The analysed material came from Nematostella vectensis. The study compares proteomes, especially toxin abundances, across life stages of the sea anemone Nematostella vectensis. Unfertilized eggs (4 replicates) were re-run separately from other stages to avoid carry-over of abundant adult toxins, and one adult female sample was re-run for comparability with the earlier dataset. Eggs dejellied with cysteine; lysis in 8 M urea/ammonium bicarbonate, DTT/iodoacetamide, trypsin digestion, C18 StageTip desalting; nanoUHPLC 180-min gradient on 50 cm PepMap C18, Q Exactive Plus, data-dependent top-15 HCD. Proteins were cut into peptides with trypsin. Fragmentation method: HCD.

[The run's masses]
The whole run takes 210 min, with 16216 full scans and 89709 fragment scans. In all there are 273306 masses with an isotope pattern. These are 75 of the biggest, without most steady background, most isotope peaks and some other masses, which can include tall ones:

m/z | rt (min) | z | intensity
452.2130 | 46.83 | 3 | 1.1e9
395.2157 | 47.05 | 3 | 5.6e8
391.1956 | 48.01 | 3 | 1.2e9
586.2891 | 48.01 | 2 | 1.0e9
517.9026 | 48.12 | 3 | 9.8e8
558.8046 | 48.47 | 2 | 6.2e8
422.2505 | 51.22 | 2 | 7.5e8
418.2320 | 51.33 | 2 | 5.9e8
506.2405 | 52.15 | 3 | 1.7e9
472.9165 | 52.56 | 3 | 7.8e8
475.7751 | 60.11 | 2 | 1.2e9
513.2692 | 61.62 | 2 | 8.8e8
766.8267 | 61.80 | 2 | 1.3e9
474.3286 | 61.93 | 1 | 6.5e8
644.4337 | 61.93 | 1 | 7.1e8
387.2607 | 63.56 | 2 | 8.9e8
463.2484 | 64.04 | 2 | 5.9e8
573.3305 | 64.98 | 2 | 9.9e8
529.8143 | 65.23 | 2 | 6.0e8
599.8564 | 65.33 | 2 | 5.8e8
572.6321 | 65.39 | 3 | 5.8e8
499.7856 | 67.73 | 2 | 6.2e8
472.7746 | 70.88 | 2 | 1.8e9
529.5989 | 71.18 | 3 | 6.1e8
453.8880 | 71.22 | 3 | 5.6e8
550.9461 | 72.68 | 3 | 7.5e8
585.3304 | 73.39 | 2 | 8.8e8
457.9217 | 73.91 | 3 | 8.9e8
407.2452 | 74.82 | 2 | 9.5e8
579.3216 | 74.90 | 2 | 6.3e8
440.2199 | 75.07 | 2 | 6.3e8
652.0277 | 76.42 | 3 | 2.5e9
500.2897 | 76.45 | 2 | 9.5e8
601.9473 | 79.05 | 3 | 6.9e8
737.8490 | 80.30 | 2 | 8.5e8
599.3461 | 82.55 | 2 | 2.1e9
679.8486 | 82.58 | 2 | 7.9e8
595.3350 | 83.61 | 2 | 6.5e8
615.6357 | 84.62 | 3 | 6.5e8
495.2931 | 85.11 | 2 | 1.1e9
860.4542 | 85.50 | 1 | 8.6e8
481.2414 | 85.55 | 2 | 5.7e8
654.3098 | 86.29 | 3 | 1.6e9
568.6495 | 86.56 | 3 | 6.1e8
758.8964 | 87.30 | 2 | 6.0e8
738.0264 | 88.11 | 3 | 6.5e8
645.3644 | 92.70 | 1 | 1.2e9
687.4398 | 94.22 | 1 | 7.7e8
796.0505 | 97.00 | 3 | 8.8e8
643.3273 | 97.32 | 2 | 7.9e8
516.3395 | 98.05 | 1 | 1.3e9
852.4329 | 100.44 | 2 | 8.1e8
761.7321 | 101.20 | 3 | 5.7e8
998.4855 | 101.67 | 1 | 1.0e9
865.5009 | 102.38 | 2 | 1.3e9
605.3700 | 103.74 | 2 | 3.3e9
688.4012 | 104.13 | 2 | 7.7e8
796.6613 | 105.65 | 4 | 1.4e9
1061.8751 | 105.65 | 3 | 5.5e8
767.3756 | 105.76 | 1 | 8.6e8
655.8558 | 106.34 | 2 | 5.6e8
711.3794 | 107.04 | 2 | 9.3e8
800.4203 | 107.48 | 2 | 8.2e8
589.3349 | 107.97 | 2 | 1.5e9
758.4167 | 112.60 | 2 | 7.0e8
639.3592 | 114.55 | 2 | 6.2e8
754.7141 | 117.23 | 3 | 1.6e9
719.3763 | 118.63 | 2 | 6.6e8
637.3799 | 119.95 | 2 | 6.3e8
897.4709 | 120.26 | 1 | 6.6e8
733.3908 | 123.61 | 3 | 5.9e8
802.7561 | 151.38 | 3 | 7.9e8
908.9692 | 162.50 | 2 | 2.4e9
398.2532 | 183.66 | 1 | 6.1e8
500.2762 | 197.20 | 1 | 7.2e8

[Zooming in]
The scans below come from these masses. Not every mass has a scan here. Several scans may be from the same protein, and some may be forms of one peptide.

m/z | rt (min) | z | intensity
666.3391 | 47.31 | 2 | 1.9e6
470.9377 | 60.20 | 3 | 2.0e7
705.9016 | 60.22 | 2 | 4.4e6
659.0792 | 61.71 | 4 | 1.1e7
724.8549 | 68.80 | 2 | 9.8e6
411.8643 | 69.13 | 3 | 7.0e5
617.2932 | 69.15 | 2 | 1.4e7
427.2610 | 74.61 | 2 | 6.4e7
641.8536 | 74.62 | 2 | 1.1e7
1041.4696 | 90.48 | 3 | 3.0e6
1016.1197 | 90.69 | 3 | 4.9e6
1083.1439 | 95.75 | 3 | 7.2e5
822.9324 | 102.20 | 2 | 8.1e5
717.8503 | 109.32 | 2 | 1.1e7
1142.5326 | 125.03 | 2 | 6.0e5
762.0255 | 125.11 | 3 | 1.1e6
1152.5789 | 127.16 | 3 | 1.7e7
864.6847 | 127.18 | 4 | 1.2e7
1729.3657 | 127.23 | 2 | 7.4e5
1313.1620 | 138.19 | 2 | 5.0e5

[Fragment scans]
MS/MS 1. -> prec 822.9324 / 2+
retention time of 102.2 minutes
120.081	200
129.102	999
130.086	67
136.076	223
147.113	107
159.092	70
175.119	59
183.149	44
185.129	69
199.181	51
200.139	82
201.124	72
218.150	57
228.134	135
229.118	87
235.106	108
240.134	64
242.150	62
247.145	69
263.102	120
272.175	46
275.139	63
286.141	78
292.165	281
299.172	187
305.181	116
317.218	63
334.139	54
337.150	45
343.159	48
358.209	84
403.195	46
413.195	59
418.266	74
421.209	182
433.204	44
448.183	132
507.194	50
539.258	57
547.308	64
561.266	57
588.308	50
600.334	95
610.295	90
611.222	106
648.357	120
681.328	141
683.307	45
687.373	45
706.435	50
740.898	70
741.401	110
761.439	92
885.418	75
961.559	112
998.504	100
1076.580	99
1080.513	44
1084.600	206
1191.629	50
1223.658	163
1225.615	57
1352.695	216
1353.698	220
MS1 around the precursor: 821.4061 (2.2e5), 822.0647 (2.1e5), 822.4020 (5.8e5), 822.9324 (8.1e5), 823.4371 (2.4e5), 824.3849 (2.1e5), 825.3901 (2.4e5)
Ion assignments:
120.081	imm. F
129.102	y1-H2O
130.086	y1-NH3
136.076	imm. Y
147.113	y1
200.139	y2-H2O
201.124	y2-NH3
218.150	y2
275.139	b2-NH3
292.165	b2
305.181	y3
403.195	b3-H2O
418.266	y4
421.209	b3
433.204	b7-H2O^2
547.308	y5
648.357	y6
683.307	b5
740.898	y13^2
741.401	y13^2 isotope
761.439	y7
961.559	y9
1076.580	y10
1223.658	y11
1352.695	y12
1353.698	y12 isotope
Best match: YKEFDSLLTELSAK via the M+1 peak
Assignment confidence: 90%
Also possible: none found
From: Doublecortin domain-containing protein (NEMVEDRAFT_v1g94939, A7RVP9)

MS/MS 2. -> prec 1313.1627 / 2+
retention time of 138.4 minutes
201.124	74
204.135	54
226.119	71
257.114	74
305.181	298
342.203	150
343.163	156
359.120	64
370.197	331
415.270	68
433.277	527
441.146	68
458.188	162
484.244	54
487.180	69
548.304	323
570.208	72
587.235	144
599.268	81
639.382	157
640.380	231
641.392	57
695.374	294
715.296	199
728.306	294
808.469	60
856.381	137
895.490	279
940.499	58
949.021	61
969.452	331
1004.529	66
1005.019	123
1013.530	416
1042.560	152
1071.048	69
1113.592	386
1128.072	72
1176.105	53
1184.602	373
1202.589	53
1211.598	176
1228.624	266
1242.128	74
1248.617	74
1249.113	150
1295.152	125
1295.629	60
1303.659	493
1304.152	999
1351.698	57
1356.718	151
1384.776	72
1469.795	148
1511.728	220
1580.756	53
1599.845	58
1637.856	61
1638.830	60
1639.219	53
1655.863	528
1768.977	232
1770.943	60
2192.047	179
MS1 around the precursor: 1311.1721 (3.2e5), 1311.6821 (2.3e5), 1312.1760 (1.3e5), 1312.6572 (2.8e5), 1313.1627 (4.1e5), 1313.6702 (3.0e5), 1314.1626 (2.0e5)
Ion assignments: no assignments
Best match: no peptide assigned

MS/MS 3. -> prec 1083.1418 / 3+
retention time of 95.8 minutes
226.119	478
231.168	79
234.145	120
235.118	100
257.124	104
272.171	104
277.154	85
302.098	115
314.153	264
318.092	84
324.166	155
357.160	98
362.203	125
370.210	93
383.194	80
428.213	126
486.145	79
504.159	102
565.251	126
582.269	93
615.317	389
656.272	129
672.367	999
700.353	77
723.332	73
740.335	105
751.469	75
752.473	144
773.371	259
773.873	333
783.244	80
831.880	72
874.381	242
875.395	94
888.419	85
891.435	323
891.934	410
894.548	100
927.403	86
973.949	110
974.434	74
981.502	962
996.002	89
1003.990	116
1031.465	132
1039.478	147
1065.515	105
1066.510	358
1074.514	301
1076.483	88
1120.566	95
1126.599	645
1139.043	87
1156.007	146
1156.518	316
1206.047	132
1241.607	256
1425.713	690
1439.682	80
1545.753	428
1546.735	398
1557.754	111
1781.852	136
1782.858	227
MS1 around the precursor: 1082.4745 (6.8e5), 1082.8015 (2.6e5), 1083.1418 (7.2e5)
Ion assignments:
234.145	y2
302.098	internal DGE
314.153	b3-H2O
318.092	internal SDD
362.203	y3
565.251	internal PSWGH
672.367	y6
773.371	y14^2
773.873	y14^2 isotope
981.502	y9
1076.483	precursor-NH3^3
1156.007	y21^2
1156.518	y21^2 isotope
1545.753	y14
Best match: MSISDDGEVSYDGDEVPSWGHPPDPNVQSK via the M+3 peak
Assignment confidence: 60%
Also possible: none of these 40%
From: LIM domain-binding protein 3 (ldb3, I2G9D3), if the peptide is right

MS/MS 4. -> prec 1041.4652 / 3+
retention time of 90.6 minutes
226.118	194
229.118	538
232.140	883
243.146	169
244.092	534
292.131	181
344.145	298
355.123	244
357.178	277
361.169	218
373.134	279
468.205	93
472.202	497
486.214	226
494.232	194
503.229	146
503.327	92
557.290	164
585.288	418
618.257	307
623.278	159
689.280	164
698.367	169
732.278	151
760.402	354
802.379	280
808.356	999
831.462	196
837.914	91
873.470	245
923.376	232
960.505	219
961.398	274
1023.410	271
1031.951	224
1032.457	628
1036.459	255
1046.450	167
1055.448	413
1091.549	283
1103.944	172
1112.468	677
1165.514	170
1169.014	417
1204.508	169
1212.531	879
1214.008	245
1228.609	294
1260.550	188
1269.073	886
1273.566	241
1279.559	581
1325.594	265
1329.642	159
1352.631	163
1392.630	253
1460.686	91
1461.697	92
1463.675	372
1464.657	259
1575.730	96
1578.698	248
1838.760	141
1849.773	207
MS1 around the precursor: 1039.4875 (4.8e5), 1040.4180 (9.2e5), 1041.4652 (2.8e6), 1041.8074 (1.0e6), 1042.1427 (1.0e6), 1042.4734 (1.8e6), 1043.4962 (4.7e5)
Ion assignments:
229.118	b2
244.092	internal DQ
344.145	b3
355.123	internal EDQ-H2O
357.178	internal DQI
373.134	internal EDQ
472.202	b4
503.327	y4
557.290	a5
585.288	b5
698.367	b6
831.462	y7
960.505	y8
961.398	y16^2
1046.450	y18-H2O^2
1055.448	y18^2
1091.549	y9
1103.944	y19-NH3^2
1112.468	y19^2
1169.014	y20^2
1212.531	y21^2
1228.609	y10
1260.550	y22-NH3^2
1269.073	y22^2
1325.594	y23^2
1329.642	y11
1460.686	y12
1461.697	y12 isotope
1575.730	y13
Best match: VEDQILSINGMGC[Carbamidomethyl]EDMTHMEAQESIKR via the M+1 peak
Assignment confidence: 90%
Also possible: none found
From: LIM domain-binding protein 3 (ldb3, I2G9D3)

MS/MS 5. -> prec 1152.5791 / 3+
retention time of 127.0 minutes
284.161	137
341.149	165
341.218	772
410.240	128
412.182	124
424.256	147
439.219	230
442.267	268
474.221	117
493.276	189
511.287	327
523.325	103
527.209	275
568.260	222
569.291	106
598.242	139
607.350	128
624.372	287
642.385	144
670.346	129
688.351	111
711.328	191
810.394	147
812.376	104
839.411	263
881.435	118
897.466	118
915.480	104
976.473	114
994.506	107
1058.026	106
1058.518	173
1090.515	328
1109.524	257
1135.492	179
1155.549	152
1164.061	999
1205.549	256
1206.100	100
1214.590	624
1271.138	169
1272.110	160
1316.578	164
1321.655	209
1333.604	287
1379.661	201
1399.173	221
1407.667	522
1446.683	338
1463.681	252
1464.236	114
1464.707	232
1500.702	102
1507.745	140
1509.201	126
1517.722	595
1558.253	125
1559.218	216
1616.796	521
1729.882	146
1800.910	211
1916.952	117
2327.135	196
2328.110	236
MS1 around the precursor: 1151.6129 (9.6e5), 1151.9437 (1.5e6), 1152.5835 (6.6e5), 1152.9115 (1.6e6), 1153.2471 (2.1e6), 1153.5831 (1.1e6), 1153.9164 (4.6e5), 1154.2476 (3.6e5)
Ion assignments:
341.218	b3
412.182	internal PDQA
424.256	b4-H2O
439.219	y3
442.267	b4
511.287	b5-H2O
527.209	internal PDQAD
568.260	y4
624.372	b6-H2O
642.385	b6
839.411	y7
897.466	b9-H2O
915.480	b9
976.473	y8
1058.026	y19^2
1058.518	y19^2 isotope
1090.515	y9
1155.549	y21-NH3^2
1164.061	y21^2
1205.549	y10
1214.590	y22^2
1271.138	y23^2
1316.578	y11-NH3
1321.655	y24^2
1333.604	y11
1379.661	b27-NH3^2
1399.173	y26-NH3^2
1407.667	y26^2
1446.683	y12
1464.236	y27^2
1500.702	y13-NH3
1507.745	y28^2
1517.722	y13
1558.253	y29^2
1616.796	y14
1729.882	y15
1800.910	y16
2327.135	y21
Best match: NLLTSLGDTLTPDQADAIVALQDNHGTIEYEK
Assignment confidence: 99%
Also possible: none found
From: EF-hand domain-containing protein (NEMVEDRAFT_v1g160631, A7RMQ1)

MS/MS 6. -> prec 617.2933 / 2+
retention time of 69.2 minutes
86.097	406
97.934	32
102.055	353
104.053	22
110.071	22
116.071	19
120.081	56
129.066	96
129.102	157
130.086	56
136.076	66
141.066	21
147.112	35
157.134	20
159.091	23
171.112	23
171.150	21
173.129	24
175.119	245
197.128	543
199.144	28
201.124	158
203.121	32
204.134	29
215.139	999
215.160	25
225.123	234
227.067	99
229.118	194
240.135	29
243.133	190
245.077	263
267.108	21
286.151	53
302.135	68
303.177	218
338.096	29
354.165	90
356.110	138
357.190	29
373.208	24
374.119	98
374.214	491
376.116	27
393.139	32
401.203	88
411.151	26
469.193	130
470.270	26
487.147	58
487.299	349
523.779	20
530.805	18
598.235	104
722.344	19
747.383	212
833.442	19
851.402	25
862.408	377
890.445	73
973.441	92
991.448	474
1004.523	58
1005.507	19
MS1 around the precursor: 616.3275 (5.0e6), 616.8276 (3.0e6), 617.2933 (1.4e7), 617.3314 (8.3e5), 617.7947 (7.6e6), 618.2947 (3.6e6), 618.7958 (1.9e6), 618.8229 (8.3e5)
Ion assignments:
86.097	imm. L/I
102.055	a1
104.053	imm. M
175.119	y1
215.139	a2
225.123	b2-H2O
227.067	internal ED-H2O
243.133	b2
245.077	internal ED
286.151	y2-NH3
303.177	y2
354.165	b3-H2O
356.110	internal EDE-H2O
357.190	y3-NH3
374.119	internal EDE
374.214	y3
376.116	internal DEM
469.193	b4-H2O
470.270	y4-NH3
487.299	y4
598.235	b5-H2O
747.383	y6
862.408	y7
973.441	y8-H2O
991.448	y8
Best match: EIEDEMLAQR
Assignment confidence: 99%
Also possible: none found
From: LIM domain-binding protein 3 (ldb3, I2G9D3)

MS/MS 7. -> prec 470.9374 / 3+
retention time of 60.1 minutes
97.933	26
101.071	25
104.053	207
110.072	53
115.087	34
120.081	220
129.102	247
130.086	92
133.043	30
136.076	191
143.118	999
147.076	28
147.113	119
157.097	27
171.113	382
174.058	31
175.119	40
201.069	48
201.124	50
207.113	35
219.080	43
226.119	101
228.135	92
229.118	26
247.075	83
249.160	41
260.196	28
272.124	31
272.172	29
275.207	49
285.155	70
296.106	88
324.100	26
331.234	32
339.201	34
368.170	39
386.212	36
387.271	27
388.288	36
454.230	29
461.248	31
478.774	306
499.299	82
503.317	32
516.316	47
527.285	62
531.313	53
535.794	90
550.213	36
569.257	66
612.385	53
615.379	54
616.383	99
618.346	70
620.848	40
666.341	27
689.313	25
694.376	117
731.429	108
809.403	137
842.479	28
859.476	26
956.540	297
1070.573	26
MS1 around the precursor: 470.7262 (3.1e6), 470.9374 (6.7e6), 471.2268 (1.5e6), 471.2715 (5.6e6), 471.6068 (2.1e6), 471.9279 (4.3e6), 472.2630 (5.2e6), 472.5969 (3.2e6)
Ion assignments:
101.071	imm. Q
129.102	y1-H2O
130.086	y1-NH3
143.118	a2
147.113	y1
157.097	internal VG
171.113	b2
201.124	internal ID-CO
226.119	internal PQ
228.135	b3
229.118	internal ID
275.207	y2
285.155	internal GLN
339.201	internal PQI
388.288	y3
454.230	internal PQID
478.774	y8^2
503.317	y4
527.285	y9-NH3^2
535.794	y9^2
569.257	internal PQIDD
618.346	y5
620.848	y11^2
731.429	y6
956.540	y8
1070.573	y9
Best match: AVGLNPQIDDIKK
Assignment confidence: 99%
Also possible: none found
From: EF-hand domain-containing protein (NEMVEDRAFT_v1g160631, A7RMQ1)

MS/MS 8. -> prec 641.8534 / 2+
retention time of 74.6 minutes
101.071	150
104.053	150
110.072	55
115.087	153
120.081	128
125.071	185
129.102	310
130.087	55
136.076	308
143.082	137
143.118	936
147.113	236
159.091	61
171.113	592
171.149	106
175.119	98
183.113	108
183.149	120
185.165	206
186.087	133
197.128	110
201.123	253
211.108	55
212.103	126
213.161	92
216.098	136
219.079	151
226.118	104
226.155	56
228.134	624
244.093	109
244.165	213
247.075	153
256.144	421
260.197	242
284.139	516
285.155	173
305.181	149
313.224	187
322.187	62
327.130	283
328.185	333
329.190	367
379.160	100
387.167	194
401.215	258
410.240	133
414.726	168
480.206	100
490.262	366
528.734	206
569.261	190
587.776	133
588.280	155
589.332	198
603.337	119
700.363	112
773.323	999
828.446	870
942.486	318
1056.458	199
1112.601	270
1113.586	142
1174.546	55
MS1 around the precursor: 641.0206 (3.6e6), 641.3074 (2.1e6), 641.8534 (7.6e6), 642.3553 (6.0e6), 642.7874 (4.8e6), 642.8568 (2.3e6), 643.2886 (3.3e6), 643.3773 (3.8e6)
Compared with scan 7, the neutral mass is about 128.10 Da lighter. The peaks in common include that scan's b2, b3 and y1. Moved by the same mass, divided by the ion's charge: that scan's y3 to 260.197 (y2 here), y6 to 603.337 (y5 here), y8 to 828.446 (y7 here), y8^2 to 414.726 (y7^2 here), y9 to 942.486 (y8 here).
Ion assignments:
101.071	imm. Q
129.102	y1-H2O
130.087	y1-NH3
143.118	a2
147.113	y1
171.113	b2
228.134	b3
260.197	y2
285.155	internal GLN
414.726	y7^2
603.337	y5
828.446	y7
942.486	y8
1112.601	y10
Best match: AVGLNPQIDDIK
Assignment confidence: 99%
Also possible: none found
From: EF-hand domain-containing protein (NEMVEDRAFT_v1g160631, A7RMQ1)

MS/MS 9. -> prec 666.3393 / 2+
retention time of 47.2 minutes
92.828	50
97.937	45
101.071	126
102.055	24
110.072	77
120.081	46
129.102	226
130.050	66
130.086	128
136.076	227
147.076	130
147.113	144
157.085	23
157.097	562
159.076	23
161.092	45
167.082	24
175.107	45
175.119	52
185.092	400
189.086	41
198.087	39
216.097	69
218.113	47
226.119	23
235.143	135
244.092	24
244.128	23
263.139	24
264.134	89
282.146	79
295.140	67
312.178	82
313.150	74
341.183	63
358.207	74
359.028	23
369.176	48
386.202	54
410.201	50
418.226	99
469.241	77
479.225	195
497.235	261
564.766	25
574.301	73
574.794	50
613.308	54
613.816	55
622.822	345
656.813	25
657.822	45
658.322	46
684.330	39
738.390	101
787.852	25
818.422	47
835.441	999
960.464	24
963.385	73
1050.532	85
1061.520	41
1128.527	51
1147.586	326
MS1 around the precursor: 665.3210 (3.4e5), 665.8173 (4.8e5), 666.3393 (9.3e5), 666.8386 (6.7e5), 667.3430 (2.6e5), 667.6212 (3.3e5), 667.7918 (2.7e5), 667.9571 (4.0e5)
Ion assignments:
101.071	imm. Q
130.050	y1-NH3
147.076	y1
157.097	a2
167.082	b2-H2O
185.092	b2
198.087	internal SQ-H2O
216.097	internal SQ
226.119	y2-H2O
244.128	y2
264.134	b3-H2O
282.146	b3
295.140	internal PSQ-H2O
313.150	internal PSQ
341.183	y3
369.176	b4
410.201	internal PPSQ
418.226	y8^2
469.241	a5
479.225	b5-H2O
497.235	b5
574.301	y11^2
613.816	y12-H2O^2
622.822	y12^2
657.822	precursor-NH3^2
658.322	precursor-NH3^2 isotope
738.390	y7
818.422	y8-NH3
835.441	y8
1050.532	y10
1147.586	y11
Best match: SPPSQPPSRGPPQ
Assignment confidence: 99%
Also possible: none found
From: LIM domain-binding protein 3 (ldb3, I2G9D3)

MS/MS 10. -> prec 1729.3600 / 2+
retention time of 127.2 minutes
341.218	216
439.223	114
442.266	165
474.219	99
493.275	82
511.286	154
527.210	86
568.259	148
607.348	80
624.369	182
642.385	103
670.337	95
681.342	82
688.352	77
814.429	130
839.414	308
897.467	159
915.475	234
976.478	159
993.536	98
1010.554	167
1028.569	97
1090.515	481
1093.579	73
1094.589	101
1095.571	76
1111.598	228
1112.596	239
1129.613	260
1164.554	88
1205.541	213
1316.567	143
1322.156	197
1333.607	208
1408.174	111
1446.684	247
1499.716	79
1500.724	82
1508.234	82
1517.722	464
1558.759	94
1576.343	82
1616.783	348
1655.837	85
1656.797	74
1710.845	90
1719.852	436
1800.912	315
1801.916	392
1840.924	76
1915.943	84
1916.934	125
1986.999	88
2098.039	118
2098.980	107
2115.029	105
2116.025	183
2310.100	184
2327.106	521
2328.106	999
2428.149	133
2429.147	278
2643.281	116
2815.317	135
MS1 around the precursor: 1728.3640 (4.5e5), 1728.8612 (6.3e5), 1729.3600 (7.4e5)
Ion assignments:
341.218	b3
439.223	y3
442.266	b4
511.286	b5-H2O
568.259	y4
624.369	b6-H2O
642.385	b6
681.342	y5
814.429	b8
839.414	y7
897.467	b9-H2O
915.475	b9
976.478	y8
1010.554	b10-H2O
1028.569	b10
1090.515	y9
1111.598	b11-H2O
1112.596	b11-NH3
1129.613	b11
1164.554	y21^2
1205.541	y10
1316.567	y11-NH3
1322.156	y24^2
1333.607	y11
1408.174	y26^2
1446.684	y12
1499.716	y13-H2O
1500.724	y13-H2O isotope
1508.234	y28^2
1517.722	y13
1558.759	y29^2
1616.783	y14
1656.797	b16
1719.852	precursor-H2O^2
1800.912	y16
1801.916	y16 isotope
1840.924	b18
1915.943	y17
1916.934	y17 isotope
1986.999	y18
2098.039	y19-H2O
2098.980	y19-NH3
2116.025	y19
2310.100	y21-H2O
2328.106	y21
2429.147	y22
2643.281	y24
2815.317	y26
Best match: NLLTSLGDTLTPDQ[Deamidated]ADAIVALQDNHGTIEYEK via the M+1 peak
Assignment confidence: 90%
Also possible: none found
From: EF-hand domain-containing protein (NEMVEDRAFT_v1g160631, A7RMQ1)

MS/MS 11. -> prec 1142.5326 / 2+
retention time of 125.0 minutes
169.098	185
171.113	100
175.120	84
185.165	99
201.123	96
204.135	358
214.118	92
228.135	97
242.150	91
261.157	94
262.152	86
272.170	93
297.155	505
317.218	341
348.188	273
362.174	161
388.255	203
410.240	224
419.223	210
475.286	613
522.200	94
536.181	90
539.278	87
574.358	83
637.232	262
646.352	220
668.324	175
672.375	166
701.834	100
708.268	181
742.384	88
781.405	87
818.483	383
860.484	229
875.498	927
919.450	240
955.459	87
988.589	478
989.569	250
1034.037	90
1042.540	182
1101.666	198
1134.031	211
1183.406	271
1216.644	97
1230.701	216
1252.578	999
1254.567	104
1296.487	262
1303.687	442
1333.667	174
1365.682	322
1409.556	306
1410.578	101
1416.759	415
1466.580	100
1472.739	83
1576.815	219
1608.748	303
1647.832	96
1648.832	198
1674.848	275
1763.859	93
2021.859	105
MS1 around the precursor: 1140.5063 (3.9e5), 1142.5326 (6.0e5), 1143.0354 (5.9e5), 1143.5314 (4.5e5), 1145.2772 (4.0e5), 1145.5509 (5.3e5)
Ion assignments:
171.113	a2
204.135	y2
242.150	internal AIG
317.218	y3
362.174	b3
388.255	y4
475.286	y5
522.200	b4
536.181	internal PYC[Carbamidomethyl]D
574.358	y6
637.232	b5
708.268	b6
818.483	y8
875.498	y9
988.589	y10
1101.666	y11
1134.031	precursor-NH3^2
1183.406	b10
1230.701	y12
1296.487	b11
1409.556	b12
1416.759	y14
1466.580	b13
1576.815	y15
1647.832	y16
Best match: TPYC[Carbamidomethyl]DAC[Carbamidomethyl]GEEILGPFVSAIGK
Assignment confidence: 99%
Also possible: none found
From: LIM domain-binding protein 3 (ldb3, I2G9D3)

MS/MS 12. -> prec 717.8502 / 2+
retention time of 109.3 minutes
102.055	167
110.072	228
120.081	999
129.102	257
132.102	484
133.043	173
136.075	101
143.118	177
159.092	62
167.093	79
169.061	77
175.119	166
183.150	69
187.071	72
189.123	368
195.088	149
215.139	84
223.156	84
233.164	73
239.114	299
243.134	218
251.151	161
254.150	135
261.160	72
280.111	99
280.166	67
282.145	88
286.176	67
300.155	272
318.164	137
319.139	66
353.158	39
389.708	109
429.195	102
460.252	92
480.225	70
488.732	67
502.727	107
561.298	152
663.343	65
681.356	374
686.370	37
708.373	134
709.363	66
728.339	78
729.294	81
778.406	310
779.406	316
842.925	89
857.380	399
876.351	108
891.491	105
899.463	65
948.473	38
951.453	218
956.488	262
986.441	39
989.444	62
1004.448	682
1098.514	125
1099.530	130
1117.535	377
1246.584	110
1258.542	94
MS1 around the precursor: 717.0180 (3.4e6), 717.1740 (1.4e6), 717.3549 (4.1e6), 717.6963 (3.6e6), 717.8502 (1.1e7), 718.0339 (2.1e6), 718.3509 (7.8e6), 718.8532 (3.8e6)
Ion assignments:
102.055	imm. E
120.081	imm. F
132.102	y1
169.061	internal EG-H2O
187.071	internal EG
189.123	y2
215.139	internal IE-CO
233.164	internal FI-CO
243.134	internal IE
261.160	internal FI
300.155	b6^2
318.164	y3
429.195	b8^2
502.727	b9^2
728.339	b7
857.380	b8
986.441	b9-H2O
1004.448	b9
1099.530	b10-H2O
1117.535	b10
1246.584	b11
Best match: KPQGGMEEFIEGL
Assignment confidence: 99%
Also possible: none found
From: EF-hand domain-containing protein (NEMVEDRAFT_v1g160631, A7RMQ1)

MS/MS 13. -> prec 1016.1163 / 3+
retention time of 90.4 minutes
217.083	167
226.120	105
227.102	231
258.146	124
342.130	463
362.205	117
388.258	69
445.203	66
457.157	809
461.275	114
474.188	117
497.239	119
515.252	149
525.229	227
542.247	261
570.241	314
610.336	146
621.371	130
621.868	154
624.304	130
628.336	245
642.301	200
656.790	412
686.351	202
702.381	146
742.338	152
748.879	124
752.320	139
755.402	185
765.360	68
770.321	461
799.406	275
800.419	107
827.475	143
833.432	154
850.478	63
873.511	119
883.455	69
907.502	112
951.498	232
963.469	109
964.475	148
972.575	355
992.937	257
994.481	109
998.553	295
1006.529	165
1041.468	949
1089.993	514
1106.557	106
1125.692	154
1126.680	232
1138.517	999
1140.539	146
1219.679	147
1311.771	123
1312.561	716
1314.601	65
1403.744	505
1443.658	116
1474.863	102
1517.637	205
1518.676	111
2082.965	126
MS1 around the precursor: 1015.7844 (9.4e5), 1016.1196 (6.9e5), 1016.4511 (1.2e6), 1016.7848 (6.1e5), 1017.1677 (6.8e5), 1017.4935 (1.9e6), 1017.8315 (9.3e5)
Ion assignments:
342.130	internal PED
362.205	y3
457.157	internal PEDD
461.275	y4
570.241	internal PEDDL
656.790	y13^2
752.320	b7-H2O
770.321	b7
799.406	y8
992.937	y19^2
1041.468	y20^2
1089.993	y21^2
1138.517	y22^2
1312.561	y13
Best match: AEPEDDLPPPPPEAFMPGDEDGGSHVQSK via the M+1 peak
Assignment confidence: 90%
Also possible: none found
From: LIM domain-binding protein 3 (ldb3, I2G9D3)

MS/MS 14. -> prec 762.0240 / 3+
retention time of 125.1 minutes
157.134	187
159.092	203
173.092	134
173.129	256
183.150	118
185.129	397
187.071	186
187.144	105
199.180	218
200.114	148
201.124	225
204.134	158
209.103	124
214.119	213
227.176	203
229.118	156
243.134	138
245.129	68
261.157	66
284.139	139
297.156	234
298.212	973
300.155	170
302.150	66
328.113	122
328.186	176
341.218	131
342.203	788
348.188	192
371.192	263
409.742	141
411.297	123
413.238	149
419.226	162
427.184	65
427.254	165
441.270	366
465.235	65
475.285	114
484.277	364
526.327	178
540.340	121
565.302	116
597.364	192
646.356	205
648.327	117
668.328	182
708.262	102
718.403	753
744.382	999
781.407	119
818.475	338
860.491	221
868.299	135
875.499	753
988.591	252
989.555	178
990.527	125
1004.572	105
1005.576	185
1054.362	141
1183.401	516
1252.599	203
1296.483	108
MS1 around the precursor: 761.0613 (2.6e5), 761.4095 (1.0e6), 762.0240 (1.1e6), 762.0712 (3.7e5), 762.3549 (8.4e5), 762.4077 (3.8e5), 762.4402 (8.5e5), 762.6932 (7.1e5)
Same neutral mass as scan 11, at another charge and at about the same time. The peaks in common include scan 11's b6, b10, b11, y2, y5, y8, y9 and y10.
Ion assignments:
204.134	y2
409.742	y8^2
475.285	y5
708.262	b6
818.475	y8
868.299	b7
875.499	y9
988.591	y10
1054.362	b9
1183.401	b10
1296.483	b11
Best match: TPYC[Carbamidomethyl]DAC[Carbamidomethyl]GEEILGPFVSAIGK
Assignment confidence: 90%
Also possible: none found
From: LIM domain-binding protein 3 (ldb3, I2G9D3)

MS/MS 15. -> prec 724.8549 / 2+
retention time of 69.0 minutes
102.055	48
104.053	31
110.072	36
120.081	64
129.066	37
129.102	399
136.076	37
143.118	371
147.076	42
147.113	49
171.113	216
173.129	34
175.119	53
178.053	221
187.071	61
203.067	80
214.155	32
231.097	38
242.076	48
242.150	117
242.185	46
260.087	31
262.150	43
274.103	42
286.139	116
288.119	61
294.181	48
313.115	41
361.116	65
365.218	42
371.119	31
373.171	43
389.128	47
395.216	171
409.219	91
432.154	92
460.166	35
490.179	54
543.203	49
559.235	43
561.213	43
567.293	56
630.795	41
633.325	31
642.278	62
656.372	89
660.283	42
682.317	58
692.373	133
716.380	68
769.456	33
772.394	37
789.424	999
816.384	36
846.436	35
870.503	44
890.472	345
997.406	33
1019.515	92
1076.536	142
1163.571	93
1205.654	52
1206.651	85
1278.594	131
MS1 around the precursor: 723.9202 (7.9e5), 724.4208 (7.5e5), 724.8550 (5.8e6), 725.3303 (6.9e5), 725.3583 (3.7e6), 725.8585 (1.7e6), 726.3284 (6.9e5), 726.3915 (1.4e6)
Ion assignments:
102.055	imm. E
120.081	imm. F
143.118	a2
171.113	b2
175.119	y1
187.071	internal GE
203.067	internal DS
231.097	internal ET
242.076	internal DSG-H2O
260.087	internal DSG
262.150	y2
274.103	internal SGE
286.139	b3
288.119	internal GET
373.171	b4
389.128	internal DSGE
395.216	y7^2
409.219	y3
559.235	b6
630.795	y12-H2O^2
642.278	b7-H2O
660.283	b7
692.373	y6
772.394	y7-NH3
789.424	y7
890.472	y8
1019.515	y9
1076.536	y10
1163.571	y11
1278.594	y12
Best match: AVDSGETPPSVFSR
Assignment confidence: 99%
Also possible: none found
From: LIM domain-binding protein 3 (ldb3, I2G9D3)

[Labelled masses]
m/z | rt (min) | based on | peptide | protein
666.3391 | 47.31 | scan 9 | SPPSQPPSRGPPQ | ldb3
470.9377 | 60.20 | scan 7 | AVGLNPQIDDIKK | EF-hand domain-containing protein (A7RMQ1)
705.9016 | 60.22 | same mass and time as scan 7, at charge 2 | AVGLNPQIDDIKK | EF-hand domain-containing protein (A7RMQ1)
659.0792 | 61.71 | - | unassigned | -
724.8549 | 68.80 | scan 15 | AVDSGETPPSVFSR | ldb3
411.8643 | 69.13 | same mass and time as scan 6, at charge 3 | EIEDEMLAQR | ldb3
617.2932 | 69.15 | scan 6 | EIEDEMLAQR | ldb3
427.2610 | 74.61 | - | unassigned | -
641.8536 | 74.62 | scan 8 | AVGLNPQIDDIK | EF-hand domain-containing protein (A7RMQ1)
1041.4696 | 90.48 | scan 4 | VEDQILSINGMGC[Carbamidomethyl]EDMTHMEAQESIKR via the M+1 peak | ldb3
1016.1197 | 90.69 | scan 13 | AEPEDDLPPPPPEAFMPGDEDGGSHVQSK via the M+1 peak | ldb3
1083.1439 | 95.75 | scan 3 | MSISDDGEVSYDGDEVPSWGHPPDPNVQSK via the M+3 peak (uncertain) | ldb3, if the peptide is right
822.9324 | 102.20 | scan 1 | YKEFDSLLTELSAK via the M+1 peak | Doublecortin domain-containing protein (A7RVP9)
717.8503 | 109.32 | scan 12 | KPQGGMEEFIEGL | EF-hand domain-containing protein (A7RMQ1)
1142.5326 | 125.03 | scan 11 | TPYC[Carbamidomethyl]DAC[Carbamidomethyl]GEEILGPFVSAIGK | ldb3
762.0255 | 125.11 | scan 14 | TPYC[Carbamidomethyl]DAC[Carbamidomethyl]GEEILGPFVSAIGK | ldb3
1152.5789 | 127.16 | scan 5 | NLLTSLGDTLTPDQADAIVALQDNHGTIEYEK | EF-hand domain-containing protein (A7RMQ1)
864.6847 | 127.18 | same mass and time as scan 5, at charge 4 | NLLTSLGDTLTPDQADAIVALQDNHGTIEYEK | EF-hand domain-containing protein (A7RMQ1)
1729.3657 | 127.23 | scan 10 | NLLTSLGDTLTPDQ[Deamidated]ADAIVALQDNHGTIEYEK via the M+1 peak | EF-hand domain-containing protein (A7RMQ1)
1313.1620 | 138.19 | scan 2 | unassigned | -

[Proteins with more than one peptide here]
- Scans 4, 6, 9, 11, 13, 14 and 15: 6 peptides of LIM domain-binding protein 3 (ldb3, I2G9D3). These scans cover residues 48-74, 205-214, 258-286, 294-307, 367-379 and 413-433 of its 589 residues. Scan 3 may belong here too.
- Scans 5, 7, 8, 10 and 12: 4 peptides of EF-hand domain-containing protein (NEMVEDRAFT_v1g160631, A7RMQ1). These scans cover residues 38-50, 75-87 and 105-136 of its 144 residues.